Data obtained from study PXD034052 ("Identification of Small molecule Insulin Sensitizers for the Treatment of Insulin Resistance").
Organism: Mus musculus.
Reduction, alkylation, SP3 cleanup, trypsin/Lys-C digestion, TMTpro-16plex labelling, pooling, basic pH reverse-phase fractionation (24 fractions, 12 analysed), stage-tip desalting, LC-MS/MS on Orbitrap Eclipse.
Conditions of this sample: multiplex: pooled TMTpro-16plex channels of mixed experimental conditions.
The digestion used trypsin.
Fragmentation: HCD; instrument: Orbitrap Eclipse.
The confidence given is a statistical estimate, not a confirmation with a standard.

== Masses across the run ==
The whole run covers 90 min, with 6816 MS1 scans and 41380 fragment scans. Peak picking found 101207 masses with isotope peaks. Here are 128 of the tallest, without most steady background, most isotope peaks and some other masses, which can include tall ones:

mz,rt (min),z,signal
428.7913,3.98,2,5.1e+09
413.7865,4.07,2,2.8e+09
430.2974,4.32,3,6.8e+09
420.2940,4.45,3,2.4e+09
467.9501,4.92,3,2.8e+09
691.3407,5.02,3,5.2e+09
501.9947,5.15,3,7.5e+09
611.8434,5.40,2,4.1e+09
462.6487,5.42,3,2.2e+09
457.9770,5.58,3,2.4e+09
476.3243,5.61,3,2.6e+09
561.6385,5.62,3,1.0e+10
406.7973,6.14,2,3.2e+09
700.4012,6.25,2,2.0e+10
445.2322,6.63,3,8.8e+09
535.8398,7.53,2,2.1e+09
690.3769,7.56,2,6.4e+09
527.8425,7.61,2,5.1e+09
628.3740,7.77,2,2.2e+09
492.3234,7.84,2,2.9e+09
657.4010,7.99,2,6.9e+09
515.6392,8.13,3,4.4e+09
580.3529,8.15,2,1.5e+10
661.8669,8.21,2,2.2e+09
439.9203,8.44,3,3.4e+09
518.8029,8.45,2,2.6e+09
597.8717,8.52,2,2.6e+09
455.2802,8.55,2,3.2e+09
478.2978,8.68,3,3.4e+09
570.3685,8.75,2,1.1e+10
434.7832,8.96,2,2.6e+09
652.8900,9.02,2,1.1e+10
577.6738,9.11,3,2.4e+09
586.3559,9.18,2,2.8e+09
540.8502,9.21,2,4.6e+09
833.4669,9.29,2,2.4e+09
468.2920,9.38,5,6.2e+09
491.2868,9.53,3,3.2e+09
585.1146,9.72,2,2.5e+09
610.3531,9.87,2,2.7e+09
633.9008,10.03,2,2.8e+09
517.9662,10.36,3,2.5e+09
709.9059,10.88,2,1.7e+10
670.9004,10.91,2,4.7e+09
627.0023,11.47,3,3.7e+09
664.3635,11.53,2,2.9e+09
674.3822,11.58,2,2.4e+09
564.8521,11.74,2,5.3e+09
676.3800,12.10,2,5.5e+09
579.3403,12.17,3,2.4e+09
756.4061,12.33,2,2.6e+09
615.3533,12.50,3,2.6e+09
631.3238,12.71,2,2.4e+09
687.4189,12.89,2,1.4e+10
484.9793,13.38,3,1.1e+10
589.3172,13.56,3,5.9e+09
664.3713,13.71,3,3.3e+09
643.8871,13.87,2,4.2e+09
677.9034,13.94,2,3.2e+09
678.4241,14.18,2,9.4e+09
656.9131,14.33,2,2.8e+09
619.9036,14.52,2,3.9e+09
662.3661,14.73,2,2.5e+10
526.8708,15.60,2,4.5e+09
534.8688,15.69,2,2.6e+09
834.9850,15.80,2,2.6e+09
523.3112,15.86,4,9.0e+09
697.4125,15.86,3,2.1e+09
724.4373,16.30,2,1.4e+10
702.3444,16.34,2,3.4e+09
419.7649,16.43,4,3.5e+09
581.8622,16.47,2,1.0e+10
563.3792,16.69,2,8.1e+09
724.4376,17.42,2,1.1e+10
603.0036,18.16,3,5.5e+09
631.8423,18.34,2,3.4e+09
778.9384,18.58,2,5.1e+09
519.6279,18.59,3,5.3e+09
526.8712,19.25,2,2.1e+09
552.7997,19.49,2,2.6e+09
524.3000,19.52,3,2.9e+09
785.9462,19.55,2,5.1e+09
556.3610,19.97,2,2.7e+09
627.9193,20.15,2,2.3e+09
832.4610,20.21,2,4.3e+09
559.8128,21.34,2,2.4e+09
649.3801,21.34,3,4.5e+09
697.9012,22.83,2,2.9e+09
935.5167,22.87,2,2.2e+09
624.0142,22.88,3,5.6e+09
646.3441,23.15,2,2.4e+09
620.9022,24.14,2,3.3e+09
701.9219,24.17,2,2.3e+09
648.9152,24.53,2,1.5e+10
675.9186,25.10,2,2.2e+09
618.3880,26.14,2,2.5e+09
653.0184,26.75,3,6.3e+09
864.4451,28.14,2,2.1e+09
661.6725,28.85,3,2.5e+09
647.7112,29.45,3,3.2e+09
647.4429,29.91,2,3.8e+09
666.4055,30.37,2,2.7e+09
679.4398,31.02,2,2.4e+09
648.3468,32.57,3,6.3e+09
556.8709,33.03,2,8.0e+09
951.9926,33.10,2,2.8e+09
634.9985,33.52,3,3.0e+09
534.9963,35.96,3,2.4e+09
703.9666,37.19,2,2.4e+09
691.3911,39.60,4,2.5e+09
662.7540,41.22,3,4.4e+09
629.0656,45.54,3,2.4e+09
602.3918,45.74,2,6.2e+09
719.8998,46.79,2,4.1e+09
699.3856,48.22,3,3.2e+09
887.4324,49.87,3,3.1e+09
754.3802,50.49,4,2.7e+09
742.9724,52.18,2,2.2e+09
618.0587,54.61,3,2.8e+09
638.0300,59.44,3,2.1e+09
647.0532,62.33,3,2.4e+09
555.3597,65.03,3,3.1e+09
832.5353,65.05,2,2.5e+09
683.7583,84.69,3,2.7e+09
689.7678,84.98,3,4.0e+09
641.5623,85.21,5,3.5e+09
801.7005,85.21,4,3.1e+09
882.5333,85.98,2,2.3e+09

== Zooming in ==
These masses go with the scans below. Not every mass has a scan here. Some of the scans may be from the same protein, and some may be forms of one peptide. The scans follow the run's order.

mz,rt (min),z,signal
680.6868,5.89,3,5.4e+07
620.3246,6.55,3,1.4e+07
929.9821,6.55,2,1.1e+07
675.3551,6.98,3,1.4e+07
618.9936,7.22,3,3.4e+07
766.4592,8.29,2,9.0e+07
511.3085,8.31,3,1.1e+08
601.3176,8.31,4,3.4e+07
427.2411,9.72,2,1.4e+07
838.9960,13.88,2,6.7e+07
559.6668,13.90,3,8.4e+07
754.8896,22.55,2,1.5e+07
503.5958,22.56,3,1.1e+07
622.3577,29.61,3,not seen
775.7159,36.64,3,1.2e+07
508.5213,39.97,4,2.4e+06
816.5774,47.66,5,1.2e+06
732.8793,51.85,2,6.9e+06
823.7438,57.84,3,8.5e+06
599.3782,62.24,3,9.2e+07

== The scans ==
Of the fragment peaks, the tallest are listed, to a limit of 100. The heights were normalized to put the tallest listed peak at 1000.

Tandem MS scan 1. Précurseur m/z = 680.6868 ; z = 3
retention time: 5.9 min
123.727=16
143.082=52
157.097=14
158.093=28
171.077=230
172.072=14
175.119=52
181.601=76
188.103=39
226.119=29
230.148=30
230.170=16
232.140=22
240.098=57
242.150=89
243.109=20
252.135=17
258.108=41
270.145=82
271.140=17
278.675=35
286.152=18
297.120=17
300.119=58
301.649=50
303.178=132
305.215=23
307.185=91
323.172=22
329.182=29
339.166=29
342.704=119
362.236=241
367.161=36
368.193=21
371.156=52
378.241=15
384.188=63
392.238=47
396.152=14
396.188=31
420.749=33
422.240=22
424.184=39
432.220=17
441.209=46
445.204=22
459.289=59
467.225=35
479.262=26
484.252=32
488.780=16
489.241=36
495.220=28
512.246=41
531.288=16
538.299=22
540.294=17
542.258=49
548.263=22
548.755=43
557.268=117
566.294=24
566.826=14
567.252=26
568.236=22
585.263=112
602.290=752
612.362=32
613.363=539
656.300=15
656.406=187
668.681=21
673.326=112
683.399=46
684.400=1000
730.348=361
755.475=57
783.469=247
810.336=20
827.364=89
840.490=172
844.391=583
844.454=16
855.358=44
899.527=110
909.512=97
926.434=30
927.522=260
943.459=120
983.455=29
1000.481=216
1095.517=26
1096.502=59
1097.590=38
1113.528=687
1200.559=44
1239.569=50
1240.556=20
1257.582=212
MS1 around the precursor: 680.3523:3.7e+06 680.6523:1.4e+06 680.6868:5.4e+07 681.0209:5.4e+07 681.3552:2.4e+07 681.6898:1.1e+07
First choice: [TMTpro]-GPPGAVGSP[Oxidation]GVNGAP[Oxidation]GEAGR
Posterior probability: 90%
Other possibilities: n/a
Ions assigned: b5 684.400, y6 602.290, y12 1113.528, y9 844.391, b4 613.363, y8 730.348, b8 927.522, b6 783.469, b1 362.236, internal P[Oxidation]G 171.077, y11 1000.481, y14 1257.582, a5 656.406, b7 840.490, y3 303.178, y10 943.459, y12²⁺ 557.268, y6-NH3 585.263, y7 673.326, a8 899.527, b8-H2O 909.512, y9-NH3 827.364, internal P[Oxidation]GV 270.145, internal P[Oxidation]GVN 384.188, b2 459.289, y12-NH3 1096.502, internal P[Oxidation]GE 300.119, a6 755.475, internal GSP[Oxidation]-H2O 240.098, y1 175.119, internal AP[Oxidation]GE 371.156, internal P[Oxidation]G-CO 143.082, y6²⁺ 301.649, y14-H2O 1239.569, internal P[Oxidation]GVNG 441.209, y13 1200.559, y12-NH3²⁺ 548.755, internal P[Oxidation]GVNGA 512.246, internal GSP[Oxidation] 258.108, b10 1097.590, y5 489.241, y10-NH3 926.434, internal PGA 226.119, y11-NH3 983.455, y1-NH3 158.093, y12-H2O 1095.517, internal PPGAVG 479.262, whole tag 305.215, y2 232.140, y12-H2O²⁺ 548.263, internal PPGA 323.172, internal PPGAV 422.240, y14-NH3 1240.556, internal NGA 243.109, y3-NH3 286.152, internal PPG 252.135, internal GVN 271.140, y4 432.220, y7-NH3 656.300, internal VG 157.097, internal NG 172.072

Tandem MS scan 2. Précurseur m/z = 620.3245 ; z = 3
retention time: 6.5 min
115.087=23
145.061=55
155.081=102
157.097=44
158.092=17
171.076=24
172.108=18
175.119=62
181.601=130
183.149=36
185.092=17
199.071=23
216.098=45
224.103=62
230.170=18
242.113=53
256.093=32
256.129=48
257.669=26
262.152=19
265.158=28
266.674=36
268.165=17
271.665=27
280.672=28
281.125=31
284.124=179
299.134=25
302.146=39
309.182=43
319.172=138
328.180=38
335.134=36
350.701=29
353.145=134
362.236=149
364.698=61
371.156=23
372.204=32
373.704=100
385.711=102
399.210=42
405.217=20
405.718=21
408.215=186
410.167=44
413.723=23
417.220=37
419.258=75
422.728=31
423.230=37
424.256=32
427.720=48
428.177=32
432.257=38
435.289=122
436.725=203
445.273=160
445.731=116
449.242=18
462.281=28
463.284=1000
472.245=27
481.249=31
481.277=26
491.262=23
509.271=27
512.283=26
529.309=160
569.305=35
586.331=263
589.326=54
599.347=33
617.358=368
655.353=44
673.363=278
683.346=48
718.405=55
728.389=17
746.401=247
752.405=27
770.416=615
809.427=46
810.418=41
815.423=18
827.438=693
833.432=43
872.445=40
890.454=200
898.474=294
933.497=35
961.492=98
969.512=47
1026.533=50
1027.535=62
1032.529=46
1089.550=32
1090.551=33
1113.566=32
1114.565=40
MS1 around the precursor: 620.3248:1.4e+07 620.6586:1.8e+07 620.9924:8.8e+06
First choice: [TMTpro]-GTPGESGAAGPSGPIGSR
Posterior probability: 99%
Other possibilities: n/a
Ions assigned: b2 463.284, y9 827.438, y8 770.416, b4 617.358, y10 898.474, y7 673.363, y6 586.331, b5 746.401, b7 890.454, internal PGE 284.124, b2-H2O 445.273, y5 529.309, b1 362.236, y3 319.172, a2 435.289, internal PG 155.081, y8²⁺ 385.711, b8 961.492, y12 M+1 1027.535, y1 175.119, internal GPS-H2O 224.103, a5 718.405, internal SG 145.061, internal GPS 242.113, y12 1026.533, internal TPG 256.129, y11 969.512, b9 1032.529, y9-H2O 809.427, internal SGA 216.098, y7-H2O 655.353, internal PS-CO 157.097, b6 833.432, y9-NH3 810.418, y13 M+1 1114.565, b7-H2O 872.445, y3-NH3 302.146, y4 432.257, y7-H2O²⁺ 328.180, y6-NH3 569.305, a8 933.497, b10 M+1 1090.551, b4-H2O 599.347, y13 1113.566, internal PGESG 428.177, b10 1089.550, y5²⁺ 265.158, internal PSGPIG 509.271, y8-H2O 752.405, y5-NH3 512.283, internal GPSG 299.134, internal PGES 371.156, y9-H2O²⁺ 405.217, y2 262.152, b6-H2O 815.423, b5-H2O 728.389, y1-NH3 158.092, internal GPI 268.165, internal PS 185.092

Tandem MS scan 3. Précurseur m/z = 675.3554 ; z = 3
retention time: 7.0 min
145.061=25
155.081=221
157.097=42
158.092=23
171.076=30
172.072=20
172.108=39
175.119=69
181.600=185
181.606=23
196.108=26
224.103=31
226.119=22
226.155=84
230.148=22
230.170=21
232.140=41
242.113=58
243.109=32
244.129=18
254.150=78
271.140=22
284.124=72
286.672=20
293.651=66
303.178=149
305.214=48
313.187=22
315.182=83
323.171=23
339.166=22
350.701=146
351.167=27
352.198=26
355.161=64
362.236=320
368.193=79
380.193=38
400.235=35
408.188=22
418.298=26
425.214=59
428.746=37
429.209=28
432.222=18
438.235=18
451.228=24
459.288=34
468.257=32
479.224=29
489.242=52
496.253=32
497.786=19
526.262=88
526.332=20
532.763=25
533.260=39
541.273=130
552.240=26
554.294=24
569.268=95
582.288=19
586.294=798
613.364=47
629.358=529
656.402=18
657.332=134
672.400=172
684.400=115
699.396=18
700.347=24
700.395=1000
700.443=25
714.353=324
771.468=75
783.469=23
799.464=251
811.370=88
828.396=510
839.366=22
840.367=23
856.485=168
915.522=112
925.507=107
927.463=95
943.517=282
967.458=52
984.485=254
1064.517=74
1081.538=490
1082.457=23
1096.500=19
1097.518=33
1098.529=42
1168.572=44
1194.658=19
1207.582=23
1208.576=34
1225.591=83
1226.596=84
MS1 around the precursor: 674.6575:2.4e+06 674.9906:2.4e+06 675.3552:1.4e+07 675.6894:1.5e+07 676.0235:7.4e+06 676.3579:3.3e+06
Compared with scan 1, the neutral mass is about 15.99 Da lighter. The peaks in common include scan 1's b1, b2, y1, y2, y3, y4 and y5. Moved by the same mass, divided by the ion's charge: that scan's y6 to 586.294, y6²⁺ to 293.651, y7 to 657.332, y8 to 714.353, y9 to 828.396.
First choice: [TMTpro]-GPP[Oxidation]GAVGSPGVNGAPGEAGR
Posterior probability: 75%
Other possibilities: n/a
Ions assigned: b5 700.395, y6 586.294, b4 629.358, y9 828.396, y12 1081.538, y8 714.353, b1 362.236, b8 943.517, y11 984.485, b6 799.464, internal PG 155.081, a5 672.400, b7 856.485, y3 303.178, y7 657.332, y12²⁺ 541.273, a8 915.522, b8-H2O 925.507, y6-NH3 569.268, y10 927.463, y9-NH3 811.370, y14 M+1 1226.596, y14 1225.591, internal PGVN 368.193, internal PGV 254.150, a6 771.468, y12-NH3 1064.517, internal PGE 284.124, y1 175.119, y6²⁺ 293.651, internal APGE 355.161, internal PGVNG 425.214, internal P[Oxidation]GA 242.113, y11-NH3 967.458, y5 489.242, whole tag 305.214, y13 1168.572, internal VG 157.097, y2 232.140, y14-NH3 1208.576, b2 459.288, internal PGVNGA 496.253, internal NGA 243.109, internal P[Oxidation]G 171.076, y12-NH3²⁺ 532.763, internal GS 145.061, y1-NH3 158.092, y14-H2O 1207.582, internal PP[Oxidation]GA 339.166, internal GVN 271.140, internal GAP 226.119, internal NG 172.072, y4 432.222, internal PP[Oxidation]GAV 438.235, internal VGS 244.129

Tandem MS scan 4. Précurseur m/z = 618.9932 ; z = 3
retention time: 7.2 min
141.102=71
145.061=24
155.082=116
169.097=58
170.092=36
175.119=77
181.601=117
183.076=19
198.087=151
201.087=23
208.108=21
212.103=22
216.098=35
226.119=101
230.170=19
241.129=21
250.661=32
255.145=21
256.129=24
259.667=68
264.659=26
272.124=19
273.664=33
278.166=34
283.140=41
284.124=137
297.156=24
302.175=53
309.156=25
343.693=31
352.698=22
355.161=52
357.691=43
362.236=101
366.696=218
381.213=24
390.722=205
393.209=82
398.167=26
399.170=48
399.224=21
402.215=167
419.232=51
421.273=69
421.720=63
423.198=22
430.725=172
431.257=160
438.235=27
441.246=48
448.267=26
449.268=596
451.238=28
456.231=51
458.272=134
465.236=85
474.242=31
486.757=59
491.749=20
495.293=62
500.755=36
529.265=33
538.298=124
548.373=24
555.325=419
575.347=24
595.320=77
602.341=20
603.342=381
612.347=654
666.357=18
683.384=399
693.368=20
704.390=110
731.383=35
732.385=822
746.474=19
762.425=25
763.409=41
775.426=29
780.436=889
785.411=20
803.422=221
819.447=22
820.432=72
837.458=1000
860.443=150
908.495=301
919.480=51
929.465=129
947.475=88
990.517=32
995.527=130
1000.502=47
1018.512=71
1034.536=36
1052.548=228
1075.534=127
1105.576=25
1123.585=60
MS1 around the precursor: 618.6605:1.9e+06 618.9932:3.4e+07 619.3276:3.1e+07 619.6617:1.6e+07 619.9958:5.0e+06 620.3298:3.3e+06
First choice: [TMTpro]-GSPGEAGSAGPAGPP[Oxidation]GLR
Posterior probability: 70%
Other possibilities: n/a
Ions assigned: y9 837.458, y8 780.436, b5 732.385, y6 612.347, b2 449.268, y5 555.325, y7 683.384, b4 603.342, y10 908.495, y12 1052.548, b6 803.422, y8²⁺ 390.722, b2-H2O 431.257, internal AGS-H2O 198.087, b7 860.443, internal PGE 284.124, y4 458.272, y11 995.527, b8-H2O 929.465, b10 1075.534, y5-NH3 538.298, internal PG 155.082, a5 704.390, internal AGP 226.119, b1 362.236, b8 947.475, y6-NH3 595.320, y1 175.119, y9-NH3 820.432, b9 1018.512, internal PA-CO 141.102, a2 421.273, y13 1123.585, internal PA 169.097, internal PGEA 355.161, y9²⁺ 419.232, a8 919.480, y4-NH3 441.246, b9-H2O 1000.502, y8-NH3 763.409, internal GPAG 283.140, y12-H2O 1034.536, internal AGS 216.098, y5²⁺ 278.166, a9 990.517, a6 775.426, y13-H2O 1105.576, internal AGPA 297.156, a4 575.347, internal PP[Oxidation]GL 381.213, internal GS 145.061, internal EA 201.087, b6-H2O 785.411, internal EA-H2O 183.076, y7-NH3 666.357

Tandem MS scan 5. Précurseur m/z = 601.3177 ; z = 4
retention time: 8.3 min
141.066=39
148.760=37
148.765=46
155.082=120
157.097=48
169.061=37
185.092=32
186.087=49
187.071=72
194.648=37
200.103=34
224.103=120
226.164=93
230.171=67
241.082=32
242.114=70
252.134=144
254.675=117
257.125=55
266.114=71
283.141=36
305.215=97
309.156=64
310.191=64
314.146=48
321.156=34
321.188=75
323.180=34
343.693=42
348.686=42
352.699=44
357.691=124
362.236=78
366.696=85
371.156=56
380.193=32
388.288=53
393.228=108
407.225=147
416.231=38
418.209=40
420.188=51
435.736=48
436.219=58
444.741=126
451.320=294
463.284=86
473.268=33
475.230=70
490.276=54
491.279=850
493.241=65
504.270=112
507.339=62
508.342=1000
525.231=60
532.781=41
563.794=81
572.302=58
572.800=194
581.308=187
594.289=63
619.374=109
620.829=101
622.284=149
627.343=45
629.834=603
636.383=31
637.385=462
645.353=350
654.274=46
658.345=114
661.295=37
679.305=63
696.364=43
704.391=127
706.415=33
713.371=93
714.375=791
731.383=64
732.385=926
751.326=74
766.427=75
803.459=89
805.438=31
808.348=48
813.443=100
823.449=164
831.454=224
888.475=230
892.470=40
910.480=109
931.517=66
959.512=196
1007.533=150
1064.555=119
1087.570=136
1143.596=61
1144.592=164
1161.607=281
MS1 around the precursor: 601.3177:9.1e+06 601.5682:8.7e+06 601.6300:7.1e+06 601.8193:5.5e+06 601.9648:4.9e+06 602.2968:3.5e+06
First choice: [TMTpro]-GEPGSVGAQGPPGPSGEEGK[TMTpro]
Posterior probability: 99%
Other possibilities: n/a
Ions assigned: y2 508.342, b5 732.385, b2 491.279, b5-H2O 714.375, y10²⁺ 629.834, y3 637.385, b4 645.353, y1 451.320, y9 1161.607, b7 888.475, b6 831.454, b8 959.512, y9-NH3²⁺ 572.800, y9²⁺ 581.308, y5 823.449, b10 1144.592, y7 1007.533, internal GPP 252.134, b9 1087.570, a5 704.391, internal PGS-H2O 224.103, internal PG 155.082, y8 1064.555, y2²⁺ 254.675, y11²⁺ 658.345, y7²⁺ 504.270, y6 910.480, y3-H2O 619.374, y10-H2O²⁺ 620.829, b6-H2O 813.443, whole tag 305.215, y12-H2O²⁺ 713.371, y1²⁺ 226.164, a6 803.459, a2 463.284, b1 362.236, y4 766.427, internal GE 187.071, internal PGS 242.114, a8 931.517, internal PPGPSG 493.241, internal GPPG 309.156, y3-H2O²⁺ 310.191, y9-H2O 1143.596, internal PGPSGE 525.231, internal PPGPS 436.219, y9-H2O²⁺ 572.302, internal EPGS 371.156, internal GAQ 257.125, internal QG 186.087, internal GAQG 314.146, internal VG 157.097, b4-H2O 627.343, y8²⁺ 532.781, y6-H2O 892.470, internal GE-H2O 169.061, internal QGP 283.141, internal AQ 200.103, b2-H2O 473.268, internal PS 185.092, internal QGPP 380.193, y5-H2O 805.438

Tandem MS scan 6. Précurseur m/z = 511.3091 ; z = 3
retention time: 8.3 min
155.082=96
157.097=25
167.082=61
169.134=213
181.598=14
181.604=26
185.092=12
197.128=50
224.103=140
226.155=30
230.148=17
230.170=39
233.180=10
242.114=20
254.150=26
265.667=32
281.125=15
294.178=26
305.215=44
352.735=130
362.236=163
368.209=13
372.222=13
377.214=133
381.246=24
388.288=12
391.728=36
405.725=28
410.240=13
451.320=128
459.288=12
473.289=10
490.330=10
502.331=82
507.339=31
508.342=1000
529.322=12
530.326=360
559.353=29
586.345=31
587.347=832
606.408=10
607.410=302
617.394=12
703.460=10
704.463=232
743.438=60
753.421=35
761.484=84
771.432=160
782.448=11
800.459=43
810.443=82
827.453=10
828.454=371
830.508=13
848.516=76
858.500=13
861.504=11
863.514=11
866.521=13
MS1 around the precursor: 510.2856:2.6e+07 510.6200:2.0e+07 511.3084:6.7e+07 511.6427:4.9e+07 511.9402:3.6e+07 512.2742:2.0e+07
First choice: [TMTpro]-GPAGPSGPVGK[TMTpro]
Posterior probability: 99%
Other possibilities: n/a
Ions assigned: y2 508.342, b4 587.347, b7 828.454, b3 530.326, y3 607.410, y4 704.463, internal PV-CO 169.134, b1 362.236, b6 771.432, internal GPS-H2O 224.103, y4²⁺ 352.735, y1 451.320, internal GP 155.082, y5 761.484, b7-H2O 810.443, a3 502.331, y6 848.516, internal PS-H2O 167.082, a6 743.438, internal PV 197.128, whole tag 305.215, a7 800.459, b6-H2O 753.421, a4 559.353, internal GPV 254.150, internal VG 157.097, y5²⁺ 381.246, internal GPS 242.114, y6-H2O 830.508, b2 459.288, internal PS 185.092, y7²⁺ 473.289, y2-H2O 490.330

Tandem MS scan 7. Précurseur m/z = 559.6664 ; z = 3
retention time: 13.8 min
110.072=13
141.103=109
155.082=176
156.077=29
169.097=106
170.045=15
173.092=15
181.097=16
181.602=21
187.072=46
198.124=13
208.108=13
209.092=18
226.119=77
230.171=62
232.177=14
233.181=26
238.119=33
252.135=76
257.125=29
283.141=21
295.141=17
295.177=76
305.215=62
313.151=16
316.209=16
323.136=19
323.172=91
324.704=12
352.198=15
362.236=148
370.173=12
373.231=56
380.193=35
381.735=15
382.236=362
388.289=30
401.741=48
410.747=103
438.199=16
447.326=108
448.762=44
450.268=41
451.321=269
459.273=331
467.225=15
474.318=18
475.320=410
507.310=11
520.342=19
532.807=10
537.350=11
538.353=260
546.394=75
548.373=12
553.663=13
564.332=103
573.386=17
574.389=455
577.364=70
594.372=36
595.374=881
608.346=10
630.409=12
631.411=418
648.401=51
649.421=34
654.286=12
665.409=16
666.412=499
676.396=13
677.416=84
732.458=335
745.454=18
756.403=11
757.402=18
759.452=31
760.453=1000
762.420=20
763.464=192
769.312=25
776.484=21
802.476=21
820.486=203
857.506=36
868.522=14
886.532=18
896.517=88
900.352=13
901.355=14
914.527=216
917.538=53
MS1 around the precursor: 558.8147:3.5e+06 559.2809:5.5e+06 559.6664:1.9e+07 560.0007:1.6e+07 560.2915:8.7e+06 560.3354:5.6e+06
First choice: [TMTpro]-GLVGEPGPAGSK[TMTpro]
Posterior probability: 99%
Other possibilities: n/a
Ions assigned: b5 760.453, y3 595.374, y4 666.412, b3 574.389, b4 631.411, b2 475.320, y5²⁺ 382.236, a5 732.458, y7²⁺ 459.273, y1 451.321, y2 538.353, b7 914.527, y6 820.486, y5 763.464, internal PG 155.082, b1 362.236, internal PA-CO 141.103, a2 447.326, internal PA 169.097, y6²⁺ 410.747, internal PGPA 323.172, b7-H2O 896.517, internal GPA 226.119, internal PGP 252.135, a3 546.394, y3-H2O 577.364, whole tag 305.215, y5-H2O²⁺ 373.231, y7 917.538, y4-H2O 648.401, y6-H2O²⁺ 401.741, internal GE 187.072, y7-H2O²⁺ 450.268, b6 857.506, internal PGPAG 380.193, y6-H2O 802.476, internal GPAG 283.141, y2-H2O 520.342, a7 886.532, y5-H2O 745.454, internal PAGS 313.151, internal PGPAGS 467.225, parent-H2O³⁺ 553.663, y4-H2O²⁺ 324.704

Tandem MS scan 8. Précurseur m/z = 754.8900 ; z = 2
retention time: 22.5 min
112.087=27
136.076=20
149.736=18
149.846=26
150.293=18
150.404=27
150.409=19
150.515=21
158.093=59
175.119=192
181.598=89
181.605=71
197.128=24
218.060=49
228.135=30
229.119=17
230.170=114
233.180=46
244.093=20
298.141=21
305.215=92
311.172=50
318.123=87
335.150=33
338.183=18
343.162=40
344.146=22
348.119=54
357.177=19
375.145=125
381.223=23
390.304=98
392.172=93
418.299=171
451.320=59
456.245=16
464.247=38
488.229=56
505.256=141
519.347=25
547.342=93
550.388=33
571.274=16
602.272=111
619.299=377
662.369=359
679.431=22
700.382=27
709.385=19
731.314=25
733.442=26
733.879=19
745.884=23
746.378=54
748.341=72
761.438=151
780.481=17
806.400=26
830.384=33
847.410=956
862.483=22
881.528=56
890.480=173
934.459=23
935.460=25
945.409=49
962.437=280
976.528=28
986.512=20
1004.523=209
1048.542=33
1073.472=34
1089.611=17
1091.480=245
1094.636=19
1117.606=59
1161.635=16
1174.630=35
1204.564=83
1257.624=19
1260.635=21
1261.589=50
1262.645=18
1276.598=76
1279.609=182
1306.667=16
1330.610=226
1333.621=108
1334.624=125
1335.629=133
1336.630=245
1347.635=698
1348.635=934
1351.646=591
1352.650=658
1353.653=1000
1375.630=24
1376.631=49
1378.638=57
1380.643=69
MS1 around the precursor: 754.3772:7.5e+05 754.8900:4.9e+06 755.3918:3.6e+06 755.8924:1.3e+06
First choice: [TMTpro]-LEDVENLGC[Carbamidomethyl]R
Posterior probability: 99%
Other possibilities: n/a
Ions assigned: y7 847.410, y5 619.299, b3 662.369, y8 962.437, y9 1091.480, b6 1004.523, y1 175.119, b5 890.480, b1 418.299, b4 761.438, y4 505.256, y3-NH3 375.145, y5-NH3 602.272, a1 390.304, y3 392.172, b2 547.342, whole tag 305.215, y2-NH3 318.123, y6 748.341, y1-NH3 158.093, b7 1117.606, y4-NH3 488.229, parent-NH3²⁺ 746.378, y8-NH3 945.409, internal VEN 343.162, b8 1174.630, y9-H2O 1073.472, y2 335.150, y7-NH3 830.384, a6 976.528, imm R-NH3 112.087, a4 733.442, a2 519.347, y6-NH3 731.314, parent-H2O²⁺ 745.884, a5 862.483, internal EDV 344.146, b6-H2O 986.512, internal ENL 357.177, a7 1089.611, internal VENL 456.245

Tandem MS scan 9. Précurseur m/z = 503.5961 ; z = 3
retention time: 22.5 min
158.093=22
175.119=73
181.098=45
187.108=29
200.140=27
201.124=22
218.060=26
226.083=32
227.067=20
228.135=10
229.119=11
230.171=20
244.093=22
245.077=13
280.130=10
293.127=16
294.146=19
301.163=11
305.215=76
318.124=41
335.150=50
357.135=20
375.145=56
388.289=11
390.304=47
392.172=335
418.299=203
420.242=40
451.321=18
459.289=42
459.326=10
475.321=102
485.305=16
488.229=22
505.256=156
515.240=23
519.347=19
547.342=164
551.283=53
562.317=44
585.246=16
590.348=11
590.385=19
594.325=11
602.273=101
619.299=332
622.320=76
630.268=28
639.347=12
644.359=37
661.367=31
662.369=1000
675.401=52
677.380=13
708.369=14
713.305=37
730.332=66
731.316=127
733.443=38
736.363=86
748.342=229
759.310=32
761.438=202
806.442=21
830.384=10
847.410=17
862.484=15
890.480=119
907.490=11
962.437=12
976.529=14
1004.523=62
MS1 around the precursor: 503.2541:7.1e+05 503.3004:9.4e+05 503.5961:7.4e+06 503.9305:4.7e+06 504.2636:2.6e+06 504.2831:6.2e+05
Same neutral mass as scan 8, in a different charge state and at about the same time. Recurring here: scan 8's y1, y2, y3, y4, y5, y6, y7 and y8.
First choice: [TMTpro]-LEDVENLGC[Carbamidomethyl]R
Posterior probability: 99%
Other possibilities: n/a
Ions assigned: b3 662.369, y3 392.172, y5 619.299, y6 748.342, b1 418.299, b4 761.438, b2 547.342, y4 505.256, y6-NH3 731.316, b5 890.480, y5-NH3 602.273, whole tag 305.215, y1 175.119, y6-H2O 730.332, b6 1004.523, y3-NH3 375.145, y2 335.150, a1 390.304, y2-NH3 318.124, a4 733.443, b3-H2O 644.359, internal EN-H2O 226.083, internal NL-CO 200.140, internal GC[Carbamidomethyl] 218.060, y1-NH3 158.093, internal EN 244.093, internal VE-CO 201.124, y4-NH3 488.229, internal ED-H2O 227.067, a2 519.347, y7 847.410, a5 862.484, a6 976.529, internal ED 245.077, y8 962.437, internal VE 229.119, internal NL 228.135, y7-NH3 830.384

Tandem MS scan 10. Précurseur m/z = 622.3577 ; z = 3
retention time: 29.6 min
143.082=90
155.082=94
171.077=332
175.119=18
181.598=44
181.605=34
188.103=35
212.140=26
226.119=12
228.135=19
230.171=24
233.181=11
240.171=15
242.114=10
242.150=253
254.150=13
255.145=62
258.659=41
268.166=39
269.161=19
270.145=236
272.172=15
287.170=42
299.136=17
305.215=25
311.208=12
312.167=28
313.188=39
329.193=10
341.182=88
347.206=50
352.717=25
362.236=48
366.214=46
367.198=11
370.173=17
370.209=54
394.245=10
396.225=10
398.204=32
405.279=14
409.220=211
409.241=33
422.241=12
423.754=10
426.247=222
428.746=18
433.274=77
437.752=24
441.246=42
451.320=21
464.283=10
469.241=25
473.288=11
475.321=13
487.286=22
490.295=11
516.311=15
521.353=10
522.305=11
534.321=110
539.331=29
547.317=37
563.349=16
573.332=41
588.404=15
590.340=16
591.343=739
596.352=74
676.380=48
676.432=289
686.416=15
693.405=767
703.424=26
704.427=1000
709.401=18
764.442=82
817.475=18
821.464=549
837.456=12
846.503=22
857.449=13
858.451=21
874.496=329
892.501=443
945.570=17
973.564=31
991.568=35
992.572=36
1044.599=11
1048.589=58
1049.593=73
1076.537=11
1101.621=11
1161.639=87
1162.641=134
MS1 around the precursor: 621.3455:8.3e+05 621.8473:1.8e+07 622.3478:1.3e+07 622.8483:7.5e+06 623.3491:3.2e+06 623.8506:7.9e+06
First choice: [TMTpro]-GATGLP[Oxidation]GVAGAPGLPGPR
Posterior probability: 90%
Other possibilities: n/a
Ions assigned: b5 704.427, y7 693.405, b4 591.343, y9 821.464, y10 892.501, internal P[Oxidation]G 171.077, b7 874.496, a5 676.432, internal P[Oxidation]GV 270.145, y4 426.247, y4-NH3 409.220, b3 534.321, internal PG 155.082, internal P[Oxidation]G-CO 143.082, internal GLP[Oxidation]G 341.182, y13 1161.639, y8 764.442, b2 433.274, y6 596.352, y12 M+1 1049.593, y2-NH3 255.145, y12 1048.589, y7²⁺ 347.206, b1 362.236, y7-NH3 676.380, b4-H2O 573.332, internal PGL 268.166, y11 M+1 992.572, y11 991.568, internal P[Oxidation]GVAG 398.204, b8 973.564, y5 539.331, y3-NH3 312.167, internal P[Oxidation]GVAGA 469.241, whole tag 305.215, a7 846.503, internal GVA 228.135, y1 175.119, b6 817.475, a8 945.570, a4 563.349, b5-H2O 686.416, y2 272.172, b3-H2O 516.311, a2 405.279, internal PGLPG 422.241, internal GAP 226.119, b9 1044.599, y5-NH3 522.305, b10 1101.621, y3 329.193

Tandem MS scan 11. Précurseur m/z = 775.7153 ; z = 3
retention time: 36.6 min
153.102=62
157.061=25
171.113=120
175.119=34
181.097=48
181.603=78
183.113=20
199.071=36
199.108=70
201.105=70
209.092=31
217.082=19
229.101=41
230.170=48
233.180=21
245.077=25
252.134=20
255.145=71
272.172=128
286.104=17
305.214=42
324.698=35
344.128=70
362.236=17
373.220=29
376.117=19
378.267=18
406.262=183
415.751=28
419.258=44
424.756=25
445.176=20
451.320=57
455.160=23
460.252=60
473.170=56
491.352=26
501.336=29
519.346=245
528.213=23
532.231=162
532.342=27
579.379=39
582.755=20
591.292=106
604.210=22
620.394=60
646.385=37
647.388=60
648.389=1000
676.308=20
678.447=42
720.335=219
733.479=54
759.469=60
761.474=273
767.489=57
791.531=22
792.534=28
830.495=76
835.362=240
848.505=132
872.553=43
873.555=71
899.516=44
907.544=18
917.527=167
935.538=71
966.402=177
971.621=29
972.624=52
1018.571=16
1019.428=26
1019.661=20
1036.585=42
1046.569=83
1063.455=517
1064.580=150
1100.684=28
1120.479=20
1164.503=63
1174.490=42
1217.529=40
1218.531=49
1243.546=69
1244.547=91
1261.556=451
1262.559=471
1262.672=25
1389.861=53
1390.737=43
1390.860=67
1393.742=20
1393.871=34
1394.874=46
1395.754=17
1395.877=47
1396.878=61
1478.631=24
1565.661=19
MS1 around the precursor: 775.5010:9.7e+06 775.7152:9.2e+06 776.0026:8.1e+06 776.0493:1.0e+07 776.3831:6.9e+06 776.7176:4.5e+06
First choice: [TMTpro]-TIEISSEPTPMDEMSTPR
Posterior probability: 99%
Other possibilities: n/a
Ions assigned: b3 648.389, y9 1063.455, y11 M+1 1262.559, y11 1261.556, b4 761.474, b2 519.346, y7 835.362, y6 720.335, b1 406.262, y8 966.402, b6-H2O 917.527, y9²⁺ 532.231, b7 1064.580, b5 848.505, y2 272.172, internal PT-CO 171.113, y5 591.292, y11-H2O M+1 1244.547, b7-H2O 1046.569, b5-H2O 830.495, y2-NH3 255.145, b6 935.538, internal PT 199.108, internal PMD 344.128, internal PM-CO 201.105, y11-H2O 1243.546, y10 1164.503, a3 620.394, y4 460.252, internal PMDE 473.170, a4 733.479, internal PT-H2O 181.097, a7 1036.585, whole tag 305.214, internal PM 229.101, internal SE-H2O 199.071, y1 175.119, b2-H2O 501.336, y3 373.220, a2 491.352, b9 1262.672, internal DE 245.077, internal PMDEM 604.210, y10²⁺ 582.755, internal TPMD 445.176, internal MDE 376.117, internal SE 217.082, a6 907.544, a1 378.267

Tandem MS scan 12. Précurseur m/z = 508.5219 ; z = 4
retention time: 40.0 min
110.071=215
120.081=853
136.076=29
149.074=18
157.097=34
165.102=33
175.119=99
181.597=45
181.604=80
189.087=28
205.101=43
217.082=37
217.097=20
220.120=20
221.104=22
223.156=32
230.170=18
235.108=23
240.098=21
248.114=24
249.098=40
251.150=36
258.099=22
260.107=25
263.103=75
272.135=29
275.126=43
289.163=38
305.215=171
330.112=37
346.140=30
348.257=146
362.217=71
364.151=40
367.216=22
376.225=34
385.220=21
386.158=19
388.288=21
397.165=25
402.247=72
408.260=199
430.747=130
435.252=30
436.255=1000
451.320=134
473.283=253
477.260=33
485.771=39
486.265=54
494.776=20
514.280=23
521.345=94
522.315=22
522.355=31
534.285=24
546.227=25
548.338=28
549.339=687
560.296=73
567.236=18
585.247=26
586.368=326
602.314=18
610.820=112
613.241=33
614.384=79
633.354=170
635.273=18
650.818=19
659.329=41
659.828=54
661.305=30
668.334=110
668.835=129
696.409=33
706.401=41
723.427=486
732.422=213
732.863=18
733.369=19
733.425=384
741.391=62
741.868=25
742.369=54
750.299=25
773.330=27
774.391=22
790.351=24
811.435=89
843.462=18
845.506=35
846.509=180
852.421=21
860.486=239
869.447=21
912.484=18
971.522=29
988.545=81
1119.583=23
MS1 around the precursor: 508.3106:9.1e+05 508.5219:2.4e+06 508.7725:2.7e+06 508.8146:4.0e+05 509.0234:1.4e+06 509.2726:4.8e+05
First choice: [TMTpro]-MLFDTMQHHLALNR
Posterior probability: 99%
Other possibilities: n/a
Ions assigned: b1 436.255, imm F 120.081, b2 549.339, y6 723.427, y5 586.368, y4 473.283, y7 860.486, imm H 110.071, a1 408.260, whole tag 305.215, y7²⁺ 430.747, y11²⁺ M+1 668.835, y10²⁺ 610.820, y11²⁺ 668.334, y1 175.119, a2 521.345, b4 811.435, y8 988.545, internal FD 263.103, y9²⁺ 560.296, y3 402.247, y6²⁺ 362.217, y8-NH3²⁺ 486.265, y11-H2O²⁺ M+1 659.828, internal HH 275.126, y6-NH3 706.401, y11-H2O²⁺ 659.329, internal FDT 364.151, y2 289.163, internal DT 217.082, internal HL 251.150, b3 696.409, internal HL-CO 223.156, internal FDT-H2O 346.140, y8-NH3 971.522, y2-NH3 272.135, internal DT-CO 189.087, internal MQH 397.165, y12²⁺ 741.868, internal MQ 260.107, internal FD-CO 235.108, y9 1119.583, y3-NH3 385.220, y8²⁺ 494.776, y12-H2O²⁺ M+1 733.369, y7-NH3 843.462, y12-H2O²⁺ 732.863, b5 912.484

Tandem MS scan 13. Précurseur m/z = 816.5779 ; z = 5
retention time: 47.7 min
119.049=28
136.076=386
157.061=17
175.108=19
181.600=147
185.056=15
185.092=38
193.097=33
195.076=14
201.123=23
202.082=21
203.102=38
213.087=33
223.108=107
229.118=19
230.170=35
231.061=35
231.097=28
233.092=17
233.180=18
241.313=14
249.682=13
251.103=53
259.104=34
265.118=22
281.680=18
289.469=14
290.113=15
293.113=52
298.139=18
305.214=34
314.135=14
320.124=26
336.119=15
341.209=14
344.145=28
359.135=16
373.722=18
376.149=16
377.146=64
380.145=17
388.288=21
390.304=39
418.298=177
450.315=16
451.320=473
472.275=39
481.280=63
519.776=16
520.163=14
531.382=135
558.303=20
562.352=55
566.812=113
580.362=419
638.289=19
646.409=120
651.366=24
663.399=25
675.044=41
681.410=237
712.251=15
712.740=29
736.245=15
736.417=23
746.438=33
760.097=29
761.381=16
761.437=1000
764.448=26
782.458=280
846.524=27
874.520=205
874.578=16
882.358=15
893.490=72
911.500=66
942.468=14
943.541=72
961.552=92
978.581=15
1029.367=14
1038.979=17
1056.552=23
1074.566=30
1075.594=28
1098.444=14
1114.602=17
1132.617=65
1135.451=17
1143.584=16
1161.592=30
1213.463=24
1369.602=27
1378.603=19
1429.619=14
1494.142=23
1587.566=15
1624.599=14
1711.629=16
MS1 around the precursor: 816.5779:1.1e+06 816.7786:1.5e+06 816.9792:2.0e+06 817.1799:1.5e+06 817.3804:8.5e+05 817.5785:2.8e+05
First choice: [TMTpro]-LLDDISNGYDDTEDGGHTLGDC[Carbamidomethyl]SYSYETTEK[TMTpro]
Posterior probability: 99%
Other possibilities: n/a
Ions assigned: b4 761.437, y1 451.320, y2 580.362, imm Y 136.076, y4 782.458, y3 681.410, b5 874.520, b1 418.298, b2 531.382, b3 646.409, internal SY-CO 223.108, b6 961.552, b6-H2O 943.541, y5-H2O 893.490, y5 911.500, b8 1132.617, y2-H2O 562.352, internal SY 251.103, internal YE 293.113, a1 390.304, internal TT 203.102, internal TT-H2O 185.092, internal DD 231.061, whole tag 305.214, internal SNG 259.104, internal TE-H2O 213.087, y6 1074.566, y7 1161.592, b7 1075.594, internal LDD 344.145, internal TE 231.097, a5 846.524, y4-H2O 764.448, y3-H2O 663.399, internal IS 201.123, y6-H2O 1056.552, b25-H2O²⁺ 1494.142, internal YE-CO 265.118, internal SN 202.082, internal LD 229.118, internal TT-CO 175.108, y2-H2O²⁺ 281.680, internal SY-H2O 233.092, b8-H2O 1114.602, internal SYE 380.145, y15-H2O²⁺ 1038.979, y7-H2O 1143.584, internal GYD 336.119, y3²⁺ 341.209

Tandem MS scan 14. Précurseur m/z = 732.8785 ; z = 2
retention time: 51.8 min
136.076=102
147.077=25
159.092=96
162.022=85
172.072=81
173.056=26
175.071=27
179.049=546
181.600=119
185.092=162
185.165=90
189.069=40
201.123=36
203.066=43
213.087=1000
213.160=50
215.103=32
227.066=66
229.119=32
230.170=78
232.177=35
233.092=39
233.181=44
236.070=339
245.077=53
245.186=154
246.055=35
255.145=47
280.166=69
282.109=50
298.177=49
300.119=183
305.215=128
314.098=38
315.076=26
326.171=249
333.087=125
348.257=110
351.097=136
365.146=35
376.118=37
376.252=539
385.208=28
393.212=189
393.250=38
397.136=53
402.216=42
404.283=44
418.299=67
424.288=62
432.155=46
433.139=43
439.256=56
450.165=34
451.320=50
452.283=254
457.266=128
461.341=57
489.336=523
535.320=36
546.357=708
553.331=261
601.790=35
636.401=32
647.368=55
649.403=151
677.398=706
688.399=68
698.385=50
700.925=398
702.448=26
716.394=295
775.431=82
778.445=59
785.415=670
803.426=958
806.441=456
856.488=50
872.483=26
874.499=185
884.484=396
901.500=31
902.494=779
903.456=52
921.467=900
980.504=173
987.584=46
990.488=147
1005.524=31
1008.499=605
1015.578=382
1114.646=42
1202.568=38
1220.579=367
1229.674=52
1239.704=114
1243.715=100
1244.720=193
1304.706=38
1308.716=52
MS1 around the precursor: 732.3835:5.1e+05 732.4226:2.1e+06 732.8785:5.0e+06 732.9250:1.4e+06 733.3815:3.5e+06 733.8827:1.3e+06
First choice: [TMTpro]-FTYSVLVDGC[Carbamidomethyl]
Posterior probability: 90%
Other possibilities: n/a
Ions assigned: b4 803.426, b5 902.494, b4-H2O 785.415, y1 179.049, b5-H2O 884.484, b6 1015.578, y2 236.070, b3 716.394, b2 553.331, b1 452.283, a5 874.499, y3 351.097, whole tag 305.215, y3-H2O 333.087, imm Y 136.076, a4 775.431, a3 688.399, a1 424.288, b8 1229.674, b3-H2O 698.385, a6 987.584, y4-H2O 432.155, b7 1114.646, b2-H2O 535.320, y4 450.165, internal LVDG 385.208

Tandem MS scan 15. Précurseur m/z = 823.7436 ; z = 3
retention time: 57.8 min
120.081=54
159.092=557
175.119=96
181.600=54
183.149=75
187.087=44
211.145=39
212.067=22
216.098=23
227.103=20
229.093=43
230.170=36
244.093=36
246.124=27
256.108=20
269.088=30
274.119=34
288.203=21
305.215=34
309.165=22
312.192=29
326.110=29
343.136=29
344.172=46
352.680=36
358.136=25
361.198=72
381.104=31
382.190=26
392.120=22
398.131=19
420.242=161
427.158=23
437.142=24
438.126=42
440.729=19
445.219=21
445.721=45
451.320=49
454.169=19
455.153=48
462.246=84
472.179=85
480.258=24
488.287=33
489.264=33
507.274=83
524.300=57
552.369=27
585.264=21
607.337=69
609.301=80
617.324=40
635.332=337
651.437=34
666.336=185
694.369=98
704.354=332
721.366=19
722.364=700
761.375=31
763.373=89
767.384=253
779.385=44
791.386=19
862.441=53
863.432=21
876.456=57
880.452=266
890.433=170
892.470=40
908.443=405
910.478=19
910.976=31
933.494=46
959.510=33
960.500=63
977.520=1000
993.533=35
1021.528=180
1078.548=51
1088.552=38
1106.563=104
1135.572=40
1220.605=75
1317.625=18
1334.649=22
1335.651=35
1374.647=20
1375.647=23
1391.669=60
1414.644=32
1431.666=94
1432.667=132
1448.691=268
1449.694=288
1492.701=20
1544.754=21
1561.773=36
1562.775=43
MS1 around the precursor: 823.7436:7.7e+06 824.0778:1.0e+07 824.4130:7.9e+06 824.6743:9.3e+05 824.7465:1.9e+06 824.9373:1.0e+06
First choice: [TMTpro]-DSQSWIGGNNEPLTGFTWR
Posterior probability: 99%
Other possibilities: n/a
Ions assigned: y8 977.520, b4 722.364, imm W 159.092, b5 908.443, b3 635.332, b4-H2O 704.354, y13 M+1 1449.694, y13 1448.691, a5 880.452, y6 767.384, y5 666.336, b6 1021.528, b5-H2O 890.433, b1 420.242, y13-NH3 M+1 1432.667, y9 1106.563, a4 694.369, y1 175.119, y13-NH3 1431.666, y3 462.246, b2 507.274, internal PL-CO 183.149, y10 1220.605, y2 361.198, a3 607.337, y8-NH3 960.500, y12 1391.669, imm F 120.081, b7 1078.548, y2-NH3 344.172, y14 M+1 1562.775, internal NN 229.093, b8 1135.572, b3-H2O 617.324, internal PL 211.145, y9-H2O 1088.552, y14 1561.773, internal NE 244.093, y11 M+1 1335.651, a6 993.533, internal SW 274.119, whole tag 305.215, y8-H2O 959.510, y8²⁺ 489.264, internal GGNN 343.136, internal PLT 312.192, internal SW-CO 246.124, internal NNE 358.136, y8-H2O²⁺ 480.258, internal SQ 216.098, y12-NH3 M+1 1375.647, y11 1334.649, y3-NH3 445.219, y14-NH3 1544.754, b11 1492.701, internal EP 227.103, y12-NH3 1374.647, internal SW-H2O 256.108, y11-NH3 1317.625

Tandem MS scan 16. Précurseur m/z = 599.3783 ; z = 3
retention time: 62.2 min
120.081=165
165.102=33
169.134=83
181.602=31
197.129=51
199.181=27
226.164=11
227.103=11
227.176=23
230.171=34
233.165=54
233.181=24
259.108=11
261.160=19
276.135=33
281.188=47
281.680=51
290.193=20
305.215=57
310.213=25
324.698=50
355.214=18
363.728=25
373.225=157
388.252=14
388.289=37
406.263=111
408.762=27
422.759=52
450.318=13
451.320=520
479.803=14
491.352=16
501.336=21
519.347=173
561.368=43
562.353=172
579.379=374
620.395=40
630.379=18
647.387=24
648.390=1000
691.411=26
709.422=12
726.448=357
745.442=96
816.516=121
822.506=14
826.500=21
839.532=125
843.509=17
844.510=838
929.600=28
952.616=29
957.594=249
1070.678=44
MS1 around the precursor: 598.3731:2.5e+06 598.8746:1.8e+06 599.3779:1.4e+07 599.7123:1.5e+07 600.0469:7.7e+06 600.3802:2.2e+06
First choice: [TMTpro]-TIEPVILFQK[TMTpro]
Posterior probability: 99%
Other possibilities: n/a
Ions assigned: b3 648.390, b5 844.510, y1 451.320, y2 579.379, y3 726.448, b6 957.594, b2 519.347, y2-NH3 562.353, imm F 120.081, y4 839.532, a5 816.516, b1 406.263, b4 745.442, internal PV-CO 169.134, whole tag 305.215, internal LF-CO 233.165, internal PV 197.129, y2-NH3²⁺ 281.680, b7 1070.678, y2-H2O 561.368, a3 620.395, internal FQ 276.135, y5 952.616, a6 929.600, internal IL-CO 199.181, internal PVI 310.213, y3²⁺ 363.728, internal IL 227.176, b2-H2O 501.336, b5-H2O 826.500, y2²⁺ 290.193, internal LF 261.160, y3-NH3²⁺ 355.214, b3-H2O 630.379, a2 491.352, y4-NH3 822.506, y3-NH3 709.422, y1²⁺ 226.164, internal EP 227.103

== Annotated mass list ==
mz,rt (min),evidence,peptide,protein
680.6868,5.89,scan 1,[TMTpro]-GPPGAVGSP[Oxidation]GVNGAP[Oxidation]GEAGR,Col1a2
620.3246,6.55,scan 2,[TMTpro]-GTPGESGAAGPSGPIGSR,Col1a2
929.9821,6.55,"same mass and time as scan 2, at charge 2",[TMTpro]-GTPGESGAAGPSGPIGSR,Col1a2
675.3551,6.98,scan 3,[TMTpro]-GPP[Oxidation]GAVGSPGVNGAPGEAGR (uncertain),"Col1a2, if the peptide is right"
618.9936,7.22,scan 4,[TMTpro]-GSPGEAGSAGPAGPP[Oxidation]GLR (uncertain),"Col1a2, if the peptide is right"
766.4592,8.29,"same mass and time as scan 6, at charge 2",[TMTpro]-GPAGPSGPVGK[TMTpro],Col1a2
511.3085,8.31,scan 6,[TMTpro]-GPAGPSGPVGK[TMTpro],Col1a2
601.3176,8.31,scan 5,[TMTpro]-GEPGSVGAQGPPGPSGEEGK[TMTpro],Col1a2
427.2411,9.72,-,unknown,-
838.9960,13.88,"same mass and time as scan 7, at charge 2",[TMTpro]-GLVGEPGPAGSK[TMTpro],Col1a2
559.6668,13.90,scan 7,[TMTpro]-GLVGEPGPAGSK[TMTpro],Col1a2
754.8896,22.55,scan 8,[TMTpro]-LEDVENLGC[Carbamidomethyl]R,Anapc7
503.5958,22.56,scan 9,[TMTpro]-LEDVENLGC[Carbamidomethyl]R,Anapc7
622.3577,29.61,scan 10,[TMTpro]-GATGLP[Oxidation]GVAGAPGLPGPR,Col1a2
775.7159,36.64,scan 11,[TMTpro]-TIEISSEPTPMDEMSTPR,Map1b
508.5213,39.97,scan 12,[TMTpro]-MLFDTMQHHLALNR,Map1b
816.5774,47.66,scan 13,[TMTpro]-LLDDISNGYDDTEDGGHTLGDC[Carbamidomethyl]SYSYETTEK[TMTpro],Map1b
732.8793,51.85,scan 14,[TMTpro]-FTYSVLVDGC[Carbamidomethyl],Col1a2
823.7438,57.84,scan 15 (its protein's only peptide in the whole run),[TMTpro]-DSQSWIGGNNEPLTGFTWR,Atl2 (rests on one peptide)
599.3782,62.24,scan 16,[TMTpro]-TIEPVILFQK[TMTpro],Map1b

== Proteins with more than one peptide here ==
- Scans 1, 2, 5, 6, 7, 10 and 14: 7 peptides of Collagen alpha-2(I) chain (Col1a2, Q01149). These scans cover residues 316-333, 349-360, 367-386, 598-615, 913-932, 1060-1070 and 1314-1323 of its 1372 residues. Scans 3 and 4 may belong here too.
- Scans 11, 12, 13 and 16: 4 peptides of Microtubule-associated protein 1B (Map1b, P14873). These scans cover residues 405-414, 1120-1137, 1832-1845 and 1979-2009 of its 2464 residues.